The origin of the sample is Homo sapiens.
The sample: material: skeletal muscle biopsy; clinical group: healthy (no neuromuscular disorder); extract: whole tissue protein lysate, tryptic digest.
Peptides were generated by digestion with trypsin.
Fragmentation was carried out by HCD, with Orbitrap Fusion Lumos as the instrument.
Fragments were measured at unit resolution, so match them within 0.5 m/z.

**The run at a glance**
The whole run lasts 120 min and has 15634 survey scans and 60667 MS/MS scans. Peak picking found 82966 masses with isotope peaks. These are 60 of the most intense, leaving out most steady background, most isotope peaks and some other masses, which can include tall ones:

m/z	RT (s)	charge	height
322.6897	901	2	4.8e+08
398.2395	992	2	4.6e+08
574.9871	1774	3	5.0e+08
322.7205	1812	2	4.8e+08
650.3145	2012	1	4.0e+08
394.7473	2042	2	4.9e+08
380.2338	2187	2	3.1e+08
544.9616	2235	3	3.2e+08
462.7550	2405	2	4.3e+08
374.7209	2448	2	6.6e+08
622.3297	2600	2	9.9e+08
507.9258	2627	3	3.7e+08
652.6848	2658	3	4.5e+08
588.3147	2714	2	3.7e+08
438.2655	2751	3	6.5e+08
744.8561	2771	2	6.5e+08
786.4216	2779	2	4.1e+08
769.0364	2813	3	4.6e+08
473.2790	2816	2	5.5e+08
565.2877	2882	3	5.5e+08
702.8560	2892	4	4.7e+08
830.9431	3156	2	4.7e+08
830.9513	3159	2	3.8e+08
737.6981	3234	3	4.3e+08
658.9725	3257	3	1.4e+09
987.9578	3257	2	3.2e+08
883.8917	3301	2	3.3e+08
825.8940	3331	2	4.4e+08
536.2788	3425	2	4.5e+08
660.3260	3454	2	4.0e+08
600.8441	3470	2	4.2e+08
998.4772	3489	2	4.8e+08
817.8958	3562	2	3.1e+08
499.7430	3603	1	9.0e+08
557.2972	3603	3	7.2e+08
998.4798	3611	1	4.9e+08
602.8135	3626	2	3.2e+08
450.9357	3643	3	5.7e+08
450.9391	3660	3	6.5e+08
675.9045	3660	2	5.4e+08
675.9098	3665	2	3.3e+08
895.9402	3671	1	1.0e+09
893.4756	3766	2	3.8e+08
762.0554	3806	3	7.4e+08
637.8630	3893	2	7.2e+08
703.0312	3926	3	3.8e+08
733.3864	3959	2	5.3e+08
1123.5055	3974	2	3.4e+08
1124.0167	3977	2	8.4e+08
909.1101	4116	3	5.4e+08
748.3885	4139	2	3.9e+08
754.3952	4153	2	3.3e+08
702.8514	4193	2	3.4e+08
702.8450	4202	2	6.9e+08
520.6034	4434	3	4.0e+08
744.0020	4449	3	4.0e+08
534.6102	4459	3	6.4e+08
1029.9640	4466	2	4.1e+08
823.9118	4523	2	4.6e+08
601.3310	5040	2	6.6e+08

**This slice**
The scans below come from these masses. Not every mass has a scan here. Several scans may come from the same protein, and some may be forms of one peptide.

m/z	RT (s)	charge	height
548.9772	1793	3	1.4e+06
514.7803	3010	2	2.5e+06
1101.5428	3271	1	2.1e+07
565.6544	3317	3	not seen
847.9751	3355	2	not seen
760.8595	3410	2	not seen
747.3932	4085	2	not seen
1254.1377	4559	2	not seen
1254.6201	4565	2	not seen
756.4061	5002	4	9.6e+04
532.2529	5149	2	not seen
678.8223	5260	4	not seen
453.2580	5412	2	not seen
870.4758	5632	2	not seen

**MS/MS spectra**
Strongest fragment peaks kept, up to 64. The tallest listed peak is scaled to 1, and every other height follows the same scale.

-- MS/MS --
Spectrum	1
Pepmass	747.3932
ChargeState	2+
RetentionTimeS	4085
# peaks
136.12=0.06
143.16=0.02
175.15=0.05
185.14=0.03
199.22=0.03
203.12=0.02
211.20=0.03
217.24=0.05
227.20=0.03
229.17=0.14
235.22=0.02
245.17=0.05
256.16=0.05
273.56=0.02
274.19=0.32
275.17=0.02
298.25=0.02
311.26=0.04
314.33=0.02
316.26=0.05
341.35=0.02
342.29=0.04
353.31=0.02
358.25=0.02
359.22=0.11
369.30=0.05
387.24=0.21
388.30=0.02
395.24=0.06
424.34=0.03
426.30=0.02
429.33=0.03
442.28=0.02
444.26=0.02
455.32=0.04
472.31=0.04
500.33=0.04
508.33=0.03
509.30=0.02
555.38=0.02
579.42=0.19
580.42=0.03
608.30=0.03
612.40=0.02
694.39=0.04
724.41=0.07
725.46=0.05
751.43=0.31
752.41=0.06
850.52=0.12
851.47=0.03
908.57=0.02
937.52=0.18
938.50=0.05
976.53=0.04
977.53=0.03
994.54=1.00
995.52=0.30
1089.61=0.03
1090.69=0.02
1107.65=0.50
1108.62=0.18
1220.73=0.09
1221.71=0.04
Labelled peaks: 175.15: y1 +R | 395.24: y3 +GY | 508.33: y4 +L | 579.42: y5 +A | 694.39: y6 +D | 751.43: y7 +G | 850.52: y8 +V | 937.52: y9 +S | 994.54: y10 +G | 1107.65: y11 +L | 1220.73: y12 +L | 143.16: b2 +AA | 274.19: b3 +M | 387.24: b4 +L | 500.33: b5 +L | 976.53: y10-H2O | 1089.61: y11-H2O | 256.16: b3-H2O | 369.30: b4-H2O | 359.22: a4 | 472.31: a5 | 136.12: imm(Y) | 388.30: b4 iso1 | 580.42: y5 iso1 | 752.41: y7 iso1 | 851.47: y8 iso1 | 938.50: y9 iso1 | 995.52: y10 iso1 | 1108.62: y11 iso1 | 1221.71: y12 iso1
Leading candidate: AAMLLGSVGDALGYR
Certainty: 0.99

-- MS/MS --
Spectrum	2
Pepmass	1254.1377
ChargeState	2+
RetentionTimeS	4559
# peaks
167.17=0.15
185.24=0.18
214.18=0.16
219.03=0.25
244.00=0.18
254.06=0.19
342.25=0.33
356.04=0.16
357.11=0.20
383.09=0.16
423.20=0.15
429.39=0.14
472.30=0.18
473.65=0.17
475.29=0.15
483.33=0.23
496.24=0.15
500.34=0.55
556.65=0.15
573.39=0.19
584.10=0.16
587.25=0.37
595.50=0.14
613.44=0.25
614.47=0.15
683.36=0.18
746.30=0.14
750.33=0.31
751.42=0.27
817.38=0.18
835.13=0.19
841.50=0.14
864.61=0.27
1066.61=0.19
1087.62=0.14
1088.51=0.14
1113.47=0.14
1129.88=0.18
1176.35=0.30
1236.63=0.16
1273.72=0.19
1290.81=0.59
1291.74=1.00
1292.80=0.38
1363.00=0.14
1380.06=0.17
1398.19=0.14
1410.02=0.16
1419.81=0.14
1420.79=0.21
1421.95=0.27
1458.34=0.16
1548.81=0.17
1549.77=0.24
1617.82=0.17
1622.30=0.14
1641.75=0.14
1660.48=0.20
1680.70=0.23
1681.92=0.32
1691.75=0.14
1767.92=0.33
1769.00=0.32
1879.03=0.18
Labelled peaks: 587.25: y5 | 750.33: y6 +Y | 1290.81: y11 | 1419.81: y12 +E | 1548.81: y13 +E | 342.25: b3 +LVE | 429.39: b4 +S | 500.34: b5 +A | 613.44: b6 +I | 1088.51: b10 | 1273.72: y11-NH3 | 595.50: b6-H2O | 185.24: a2 | 472.30: a5
Leading candidate: LVESAIQSMEEPQMALYLQQAK
Certainty: 0.90

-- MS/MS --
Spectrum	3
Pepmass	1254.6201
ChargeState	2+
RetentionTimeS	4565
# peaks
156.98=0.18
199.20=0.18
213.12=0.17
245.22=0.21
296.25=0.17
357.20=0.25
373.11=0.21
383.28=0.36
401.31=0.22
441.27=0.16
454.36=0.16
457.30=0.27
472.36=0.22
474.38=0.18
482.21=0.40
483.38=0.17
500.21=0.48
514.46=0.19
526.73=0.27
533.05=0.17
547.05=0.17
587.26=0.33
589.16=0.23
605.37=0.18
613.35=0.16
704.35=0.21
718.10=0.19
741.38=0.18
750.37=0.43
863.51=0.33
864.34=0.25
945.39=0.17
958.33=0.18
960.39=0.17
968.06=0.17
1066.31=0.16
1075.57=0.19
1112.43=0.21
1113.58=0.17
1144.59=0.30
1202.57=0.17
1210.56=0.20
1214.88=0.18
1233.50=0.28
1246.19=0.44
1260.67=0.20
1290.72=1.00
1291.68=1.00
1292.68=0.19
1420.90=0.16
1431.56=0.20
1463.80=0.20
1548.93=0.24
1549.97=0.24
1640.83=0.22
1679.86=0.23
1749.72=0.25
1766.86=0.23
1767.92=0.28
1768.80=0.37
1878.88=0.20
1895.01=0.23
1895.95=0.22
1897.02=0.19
Compared with scan 2, the neutral mass is about 0.96 Da heavier. Recurring here: scan 2's b5, b6, y5 and y6.
Labelled peaks: 474.38: y4 | 587.26: y5 +L | 750.37: y6 +Y | 863.51: y7 +L | 1291.68: y11 | 1420.90: y12 +E | 1767.92: y15 +SME | 213.12: b2 +LV | 500.21: b5 +ESA | 613.35: b6 +I | 741.38: b7 +Q | 457.30: y4-NH3 | 1878.88: y16-NH3 | 482.21: b5-H2O | 401.31: a4 | 472.36: a5 | 483.38: b5-H2O iso1 | 1292.68: y11 iso1 | 1768.80: y15 iso1
Leading candidate: LVESAIQSMEEPQ[Deamidated]MALYLQQAK
Certainty: 0.60
Alternatives: LVESAIQ[Deamidated]SMEEPQMALYLQQAK 0.15; another sequence or form 0.25
Positional isomers that this scan does not fully resolve.

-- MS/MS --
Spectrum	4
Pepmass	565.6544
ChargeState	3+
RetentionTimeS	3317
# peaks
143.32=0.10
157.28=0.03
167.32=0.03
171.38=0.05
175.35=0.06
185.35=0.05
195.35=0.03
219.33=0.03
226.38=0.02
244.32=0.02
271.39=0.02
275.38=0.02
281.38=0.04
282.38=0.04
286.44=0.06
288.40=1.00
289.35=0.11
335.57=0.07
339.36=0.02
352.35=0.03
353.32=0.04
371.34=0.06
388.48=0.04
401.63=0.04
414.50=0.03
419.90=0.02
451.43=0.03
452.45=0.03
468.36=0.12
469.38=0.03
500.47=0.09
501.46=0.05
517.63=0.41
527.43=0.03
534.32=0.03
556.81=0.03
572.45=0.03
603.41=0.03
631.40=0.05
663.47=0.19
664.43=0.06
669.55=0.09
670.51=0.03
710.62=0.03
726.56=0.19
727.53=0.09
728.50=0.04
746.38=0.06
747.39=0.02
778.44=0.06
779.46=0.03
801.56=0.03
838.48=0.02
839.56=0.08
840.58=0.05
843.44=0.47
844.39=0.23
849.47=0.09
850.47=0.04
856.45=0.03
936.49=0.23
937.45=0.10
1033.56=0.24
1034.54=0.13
Labelled peaks: 275.38: y2 +QK | 388.48: y3 +L | 572.45: y5 +AL | 669.55: y6 +P | 726.56: y7 +G | 839.56: y8 +L | 171.38: b2 +AV | 527.43: b5 +ENI | 856.45: b8 +NNT | 371.34: y3-NH3 | 143.32: a2 | 670.51: y6 iso1 | 727.53: y7 iso1 | 840.58: y8 iso1
Leading candidate: AVENINNTLGPALLQK
Certainty: 0.90

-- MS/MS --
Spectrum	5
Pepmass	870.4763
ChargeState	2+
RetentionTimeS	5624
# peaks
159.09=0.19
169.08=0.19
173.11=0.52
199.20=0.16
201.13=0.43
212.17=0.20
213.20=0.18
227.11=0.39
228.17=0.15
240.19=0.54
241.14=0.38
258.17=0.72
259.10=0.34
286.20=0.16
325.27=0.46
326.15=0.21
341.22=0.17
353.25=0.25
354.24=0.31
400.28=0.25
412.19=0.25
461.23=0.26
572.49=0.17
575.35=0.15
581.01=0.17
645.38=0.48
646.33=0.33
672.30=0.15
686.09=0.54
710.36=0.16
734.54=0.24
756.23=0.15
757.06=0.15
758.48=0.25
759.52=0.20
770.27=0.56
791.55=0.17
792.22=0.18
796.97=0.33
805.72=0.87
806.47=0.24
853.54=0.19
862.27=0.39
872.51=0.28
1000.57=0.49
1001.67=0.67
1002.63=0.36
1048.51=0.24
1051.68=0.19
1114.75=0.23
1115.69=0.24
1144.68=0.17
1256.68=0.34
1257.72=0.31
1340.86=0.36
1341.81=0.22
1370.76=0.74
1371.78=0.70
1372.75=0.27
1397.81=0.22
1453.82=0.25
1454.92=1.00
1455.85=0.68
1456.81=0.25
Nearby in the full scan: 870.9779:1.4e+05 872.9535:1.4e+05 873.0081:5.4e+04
Labelled peaks: 461.23: y5 | 645.38: y7 +AI | 758.48: y8 +I | 1000.57: y10 +EL | 1453.82: y15 | 286.20: b2 +WV | 400.28: b4 +GG | 853.54: y9-H2O | 325.27: b3-H2O | 258.17: a2
Leading candidate: WVGGPEIELIAIATGGR at M+1
Certainty: 0.25
Alternatives: another sequence or form 0.75

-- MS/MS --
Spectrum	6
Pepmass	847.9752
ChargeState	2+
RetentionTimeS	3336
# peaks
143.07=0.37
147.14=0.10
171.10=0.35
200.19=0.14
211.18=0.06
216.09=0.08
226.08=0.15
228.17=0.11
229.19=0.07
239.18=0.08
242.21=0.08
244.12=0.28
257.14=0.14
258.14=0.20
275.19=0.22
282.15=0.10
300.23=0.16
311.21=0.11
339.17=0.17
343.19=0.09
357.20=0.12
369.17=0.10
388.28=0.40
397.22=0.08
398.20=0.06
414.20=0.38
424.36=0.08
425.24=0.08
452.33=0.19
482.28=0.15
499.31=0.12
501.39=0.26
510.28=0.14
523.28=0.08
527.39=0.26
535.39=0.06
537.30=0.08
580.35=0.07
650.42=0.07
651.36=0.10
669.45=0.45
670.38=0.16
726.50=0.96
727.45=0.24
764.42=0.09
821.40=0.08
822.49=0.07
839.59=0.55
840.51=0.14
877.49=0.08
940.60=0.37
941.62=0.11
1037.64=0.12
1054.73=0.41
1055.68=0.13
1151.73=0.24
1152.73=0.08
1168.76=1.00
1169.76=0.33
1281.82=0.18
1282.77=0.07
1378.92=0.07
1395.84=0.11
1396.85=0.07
The same neutral mass as scan 4, in a different charge state and at about the same time. The peaks in common include that scan's b2, b5, y2, y3, y6, y7 and y8.
Labelled peaks: 147.14: y1 +K | 275.19: y2 +Q | 388.28: y3 +L | 501.39: y4 +L | 669.45: y6 +PA | 726.50: y7 +G | 839.59: y8 +L | 940.60: y9 +T | 1054.73: y10 +N | 1168.76: y11 +N | 1281.82: y12 +I | 1395.84: y13 +N | 171.10: b2 +AV | 300.23: b3 +E | 414.20: b4 +N | 527.39: b5 +I | 257.14: y2-H2O | 258.14: y2-NH3 | 1037.64: y10-NH3 | 1151.73: y11-NH3 | 1378.92: y13-NH3 | 282.15: b3-H2O | 397.22: b4-NH3 | 510.28: b5-NH3 | 143.07: a2 | 499.31: a5 | 670.38: y6 iso1 | 840.51: y8 iso1 | 941.62: y9 iso1 | 1055.68: y10 iso1 | 1152.73: y11-NH3 iso1 | 1169.76: y11 iso1 | 1282.77: y12 iso1 | 1396.85: y13 iso1
Leading candidate: AVENINNTLGPALLQK
Certainty: 0.99

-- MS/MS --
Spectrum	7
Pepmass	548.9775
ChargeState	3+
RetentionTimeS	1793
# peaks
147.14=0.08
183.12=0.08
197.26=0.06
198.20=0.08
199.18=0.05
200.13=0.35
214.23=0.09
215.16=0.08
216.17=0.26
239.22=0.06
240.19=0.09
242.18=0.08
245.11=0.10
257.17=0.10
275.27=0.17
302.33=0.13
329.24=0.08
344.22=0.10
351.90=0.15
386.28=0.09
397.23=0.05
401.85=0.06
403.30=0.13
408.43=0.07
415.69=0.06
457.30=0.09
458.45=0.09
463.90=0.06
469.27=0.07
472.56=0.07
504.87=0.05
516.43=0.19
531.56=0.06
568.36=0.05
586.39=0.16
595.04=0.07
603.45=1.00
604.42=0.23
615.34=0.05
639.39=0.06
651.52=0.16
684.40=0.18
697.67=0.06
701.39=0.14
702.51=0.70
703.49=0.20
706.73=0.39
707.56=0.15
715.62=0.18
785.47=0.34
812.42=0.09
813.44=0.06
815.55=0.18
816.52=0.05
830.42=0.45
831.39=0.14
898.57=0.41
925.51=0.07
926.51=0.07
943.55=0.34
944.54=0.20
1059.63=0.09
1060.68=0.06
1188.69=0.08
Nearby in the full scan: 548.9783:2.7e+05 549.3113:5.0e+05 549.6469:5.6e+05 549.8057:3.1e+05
Labelled peaks: 147.14: y1 +K | 275.27: y2 +K | 403.30: y3 +Q | 516.43: y4 +L | 603.45: y5 +S | 302.33: y5++ | 702.51: y6 +V | 351.90: y6++ | 815.55: y7 +L | 408.43: y7++ | 1059.63: y9 +DE | 1188.69: y10 +E | 595.04: y10++ | 397.23: y10+++ | 651.52: y11++ +L | 715.62: y12++ +Q | 216.17: b2 +SK | 344.22: b3 +Q | 457.30: b4 +L | 586.39: b5 +E | 701.39: b6 +D | 830.42: b7 +E | 415.69: b7++ | 943.55: b8 +L | 257.17: y2-H2O | 386.28: y3-NH3 | 198.20: b2-H2O | 568.36: b5-H2O | 812.42: b7-H2O | 925.51: b8-H2O | 684.40: b6-NH3 or y6-H2O | 604.42: y5 iso1 | 703.49: y6 iso1 | 816.52: y7 iso1 | 831.39: b7 iso1 | 1060.68: y9 iso1
Leading candidate: SKQLEDELVSLQKK
Certainty: 0.99

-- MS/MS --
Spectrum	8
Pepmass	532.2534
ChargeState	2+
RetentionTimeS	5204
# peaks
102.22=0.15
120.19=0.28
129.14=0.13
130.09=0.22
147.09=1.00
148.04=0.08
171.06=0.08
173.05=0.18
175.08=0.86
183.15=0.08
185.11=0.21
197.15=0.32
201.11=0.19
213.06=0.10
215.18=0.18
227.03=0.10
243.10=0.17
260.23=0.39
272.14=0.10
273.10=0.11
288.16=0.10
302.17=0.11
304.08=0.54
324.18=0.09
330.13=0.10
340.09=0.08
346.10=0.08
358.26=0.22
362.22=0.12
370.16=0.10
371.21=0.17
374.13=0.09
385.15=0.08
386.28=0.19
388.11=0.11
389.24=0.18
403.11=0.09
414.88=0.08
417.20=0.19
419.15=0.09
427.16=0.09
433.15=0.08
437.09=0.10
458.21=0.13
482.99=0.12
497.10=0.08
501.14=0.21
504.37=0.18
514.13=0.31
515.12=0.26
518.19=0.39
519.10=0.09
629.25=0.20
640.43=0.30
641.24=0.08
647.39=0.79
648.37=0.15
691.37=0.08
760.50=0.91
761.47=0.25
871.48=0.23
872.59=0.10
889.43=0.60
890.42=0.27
Labelled peaks: 760.50: y6 | 889.43: y7 +E | 433.15: b4 | 147.09: a2 | 175.08: y1 or b2 | 304.08: b3 or y2 | 871.48: y7-H2O or b8-H2O | 761.47: y6 iso1 | 890.42: y7 iso1
Leading candidate: SSEEAQKER
Certainty: 0.65
Alternatives: SSNTEQNGVK 0.15; another sequence or form 0.20
Another sequence also explains some of the peaks.

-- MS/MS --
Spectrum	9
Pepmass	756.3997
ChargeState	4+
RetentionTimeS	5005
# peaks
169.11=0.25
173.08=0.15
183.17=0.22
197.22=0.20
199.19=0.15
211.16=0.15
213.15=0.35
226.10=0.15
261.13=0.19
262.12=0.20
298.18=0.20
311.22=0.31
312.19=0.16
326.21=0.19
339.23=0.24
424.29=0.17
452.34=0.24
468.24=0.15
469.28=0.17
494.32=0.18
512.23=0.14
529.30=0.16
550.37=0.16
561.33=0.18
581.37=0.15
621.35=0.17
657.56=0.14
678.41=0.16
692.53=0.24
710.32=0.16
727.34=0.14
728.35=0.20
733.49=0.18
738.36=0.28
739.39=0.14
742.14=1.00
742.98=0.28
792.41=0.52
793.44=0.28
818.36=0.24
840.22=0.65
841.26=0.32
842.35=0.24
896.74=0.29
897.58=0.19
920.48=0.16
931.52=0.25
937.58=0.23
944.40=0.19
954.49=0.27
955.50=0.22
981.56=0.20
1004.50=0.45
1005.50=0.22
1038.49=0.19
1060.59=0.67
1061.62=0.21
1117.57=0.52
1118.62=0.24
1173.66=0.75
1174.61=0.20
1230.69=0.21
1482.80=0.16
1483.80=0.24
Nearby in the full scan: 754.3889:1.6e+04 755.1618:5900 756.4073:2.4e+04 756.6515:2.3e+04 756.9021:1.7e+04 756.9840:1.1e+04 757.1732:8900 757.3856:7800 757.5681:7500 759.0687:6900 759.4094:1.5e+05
Labelled peaks: 261.13: y2 +NK | 727.34: y8 | 842.35: y9 +N[Deamidated] | 955.50: y10 +I | 1483.80: y15 | 742.14: y15++ | 840.22: y17++ +PV | 550.37: b5 | 621.35: b6 +A | 311.22: b6++ | 678.41: b7 +G | 792.41: b8 +N | 1004.50: b10 +PD | 1117.57: b11 +L | 1230.69: b12 +I | 710.32: y8-NH3 | 733.49: y15-H2O++ | 793.44: b8 iso1 | 1005.50: b10 iso1 | 1118.62: b11 iso1
Leading candidate: HIADLAGNPDLILPVPAFNVIN[Deamidated]GGSHAGNK
Certainty: 0.60
Alternatives: HIADLAGNPDLILPVPAFNVINGGSHAGN[Deamidated]K 0.10; HIADLAGNPDLILPVPAFN[Deamidated]VINGGSHAGNK 0.10; another sequence or form 0.20
Positional isomers that this scan does not fully resolve.

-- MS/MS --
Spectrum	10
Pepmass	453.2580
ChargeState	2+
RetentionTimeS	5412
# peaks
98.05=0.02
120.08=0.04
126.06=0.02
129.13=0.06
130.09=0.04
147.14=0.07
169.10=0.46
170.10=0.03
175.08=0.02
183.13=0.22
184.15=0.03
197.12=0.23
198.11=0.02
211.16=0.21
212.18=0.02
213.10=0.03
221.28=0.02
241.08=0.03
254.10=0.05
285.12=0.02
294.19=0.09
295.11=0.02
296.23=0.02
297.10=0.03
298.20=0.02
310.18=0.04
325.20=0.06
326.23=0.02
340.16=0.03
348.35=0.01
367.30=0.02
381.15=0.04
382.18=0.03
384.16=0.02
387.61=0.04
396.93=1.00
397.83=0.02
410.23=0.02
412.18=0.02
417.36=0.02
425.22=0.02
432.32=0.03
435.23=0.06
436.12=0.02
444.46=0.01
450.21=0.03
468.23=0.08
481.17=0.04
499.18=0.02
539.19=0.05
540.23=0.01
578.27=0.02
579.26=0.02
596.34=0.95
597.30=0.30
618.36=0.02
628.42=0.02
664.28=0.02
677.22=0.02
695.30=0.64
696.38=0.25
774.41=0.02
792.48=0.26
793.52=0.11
Labelled peaks: 147.14: y1 +K | 294.19: y2 +F | 381.15: y3 +S | 468.23: y4 +S | 539.19: y5 +A | 596.34: y6 +G | 695.30: y7 +V | 792.48: y8 +P | 396.93: y8++ | 211.16: b2 +LP | 310.18: b3 +V | 367.30: b4 +G | 129.13: y1-H2O | 450.21: y4-H2O | 578.27: y6-H2O | 183.13: a2 | 120.08: imm(F) | 540.23: y5 iso1 | 597.30: y6 iso1 | 696.38: y7 iso1 | 793.52: y8 iso1
Leading candidate: LPVGASSFK
Certainty: 0.99

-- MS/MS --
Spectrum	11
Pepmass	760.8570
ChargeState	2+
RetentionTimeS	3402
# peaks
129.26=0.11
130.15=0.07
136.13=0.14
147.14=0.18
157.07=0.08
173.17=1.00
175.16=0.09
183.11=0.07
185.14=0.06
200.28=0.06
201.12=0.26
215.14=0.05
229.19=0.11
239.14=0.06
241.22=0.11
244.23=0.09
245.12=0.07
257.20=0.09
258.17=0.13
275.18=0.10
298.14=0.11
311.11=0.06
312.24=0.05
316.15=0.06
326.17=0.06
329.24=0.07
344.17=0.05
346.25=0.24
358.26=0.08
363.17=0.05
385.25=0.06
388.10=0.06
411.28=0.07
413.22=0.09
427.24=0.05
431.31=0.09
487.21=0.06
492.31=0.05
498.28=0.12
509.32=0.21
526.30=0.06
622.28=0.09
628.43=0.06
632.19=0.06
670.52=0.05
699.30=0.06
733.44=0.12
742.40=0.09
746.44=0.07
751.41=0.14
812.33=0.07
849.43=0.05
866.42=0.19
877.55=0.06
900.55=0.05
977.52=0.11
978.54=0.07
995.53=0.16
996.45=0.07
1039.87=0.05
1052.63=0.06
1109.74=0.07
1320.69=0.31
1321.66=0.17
Labelled peaks: 147.14: y1 +K | 275.18: y2 +Q | 346.25: y3 +A | 509.32: y4 +Y | 622.28: y5 +L | 751.41: y6 +E | 866.42: y7 +D | 995.53: y8 +E | 1320.69: y11 +DD[Dehydrated]L | 201.12: b2 +SI | 316.15: b3 +D | 413.22: b4 +D[Dehydrated] | 526.30: b5 +L | 257.20: y2-H2O | 258.17: y2-NH3 | 329.24: y3-NH3 | 492.31: y4-NH3 | 733.44: y6-H2O | 849.43: y7-NH3 | 977.52: y8-H2O | 183.11: b2-H2O | 298.14: b3-H2O | 173.17: a2 | 385.25: a4 | 498.28: a5 or y8++ | 136.13: imm(Y) | 996.45: y8 iso1 | 1321.66: y11 iso1
Leading candidate: SIDD[Dehydrated]LEDELYAQK
Certainty: 0.60
Alternatives: SID[Dehydrated]DLEDELYAQK 0.15; another sequence or form 0.25
Positional isomers that this scan does not fully resolve.

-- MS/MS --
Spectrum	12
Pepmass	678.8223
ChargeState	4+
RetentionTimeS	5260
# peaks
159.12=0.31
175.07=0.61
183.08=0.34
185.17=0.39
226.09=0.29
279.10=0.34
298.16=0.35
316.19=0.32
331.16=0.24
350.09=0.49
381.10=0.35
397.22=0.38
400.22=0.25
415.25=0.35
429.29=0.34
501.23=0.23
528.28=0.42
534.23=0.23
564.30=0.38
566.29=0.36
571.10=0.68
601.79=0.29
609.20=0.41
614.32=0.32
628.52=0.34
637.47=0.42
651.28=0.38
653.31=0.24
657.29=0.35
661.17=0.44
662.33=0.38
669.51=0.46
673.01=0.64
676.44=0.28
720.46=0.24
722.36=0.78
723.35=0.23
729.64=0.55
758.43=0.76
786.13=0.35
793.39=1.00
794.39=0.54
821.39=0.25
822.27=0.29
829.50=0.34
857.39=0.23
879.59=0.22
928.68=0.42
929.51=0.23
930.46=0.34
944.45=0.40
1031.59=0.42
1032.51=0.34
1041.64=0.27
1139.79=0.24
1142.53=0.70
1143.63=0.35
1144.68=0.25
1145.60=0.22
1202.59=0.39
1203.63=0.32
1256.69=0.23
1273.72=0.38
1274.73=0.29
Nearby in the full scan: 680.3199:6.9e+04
Labelled peaks: 175.07: y1 +R | 415.25: y3 +CH | 528.28: y4 +L | 657.29: y5 +E | 758.43: y6 +T | 944.45: y7 +W | 1031.59: y8 +S | 1202.59: y10 +GN | 601.79: y10++ | 1273.72: y11 +A | 637.47: y11++ | 673.01: y12++ +A | 729.64: y13++ +L | 786.13: y14++ +L | 821.39: y15++ +A | 381.10: b4 | 609.20: b6 +PM | 722.36: b7 +I | 793.39: b8 +A | 1142.53: b11 +YDA | 628.52: b12++ +L | 397.22: y3-H2O or b8++ | 720.46: b14++ or y13-H2O++ | 159.12: imm(W) | 723.35: b7 iso1 | 794.39: b8 iso1 | 1032.51: y8 iso1 | 1143.63: b11 iso1 | 1203.63: y10 iso1 | 1274.73: y11 iso1
Leading candidate: GHDAPMIAYDALLAAGNSWTELCHR
Certainty: 0.99

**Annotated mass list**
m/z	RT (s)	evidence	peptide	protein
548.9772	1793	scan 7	SKQLEDELVSLQKK	TPM1
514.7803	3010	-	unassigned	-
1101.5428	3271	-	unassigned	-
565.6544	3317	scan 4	AVENINNTLGPALLQK	ENO3
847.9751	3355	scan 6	AVENINNTLGPALLQK	ENO3
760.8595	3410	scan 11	SIDD[Dehydrated]LEDELYAQK (uncertain)	TPM1, if the peptide is right
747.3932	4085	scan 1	AAMLLGSVGDALGYR	ADPRHL1
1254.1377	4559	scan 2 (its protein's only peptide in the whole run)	LVESAIQSMEEPQMALYLQQAK	TRIM54 (rests on one peptide)
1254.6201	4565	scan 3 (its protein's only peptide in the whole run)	LVESAIQSMEEPQ[Deamidated]MALYLQQAK (uncertain)	TRIM54, if the peptide is right (rests on one peptide)
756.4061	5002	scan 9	HIADLAGNPDLILPVPAFNVIN[Deamidated]GGSHAGNK (uncertain)	ENO3, if the peptide is right
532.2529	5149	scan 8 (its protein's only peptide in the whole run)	SSEEAQKER (uncertain)	USP33, if the peptide is right (rests on one peptide)
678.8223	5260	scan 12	GHDAPMIAYDALLAAGNSWTELCHR	ADPRHL1
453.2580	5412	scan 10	LPVGASSFK	ENO3
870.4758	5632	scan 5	WVGGPEIELIAIATGGR at M+1 (only a guess)	CCT5, if the peptide is right

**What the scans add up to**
- Scans 1 and 12: 2 peptides of Inactive ADP-ribosyltransferase ARH2 (ADPRHL1, Q8NDY3). These scans cover residues 6-20 and 273-297 of its 354 residues.
- Scans 4, 6 and 10: 2 peptides of Beta-enolase (ENO3, P13929). These scans cover residues 65-80 and 171-179 of its 434 residues. Scan 9 may belong here too.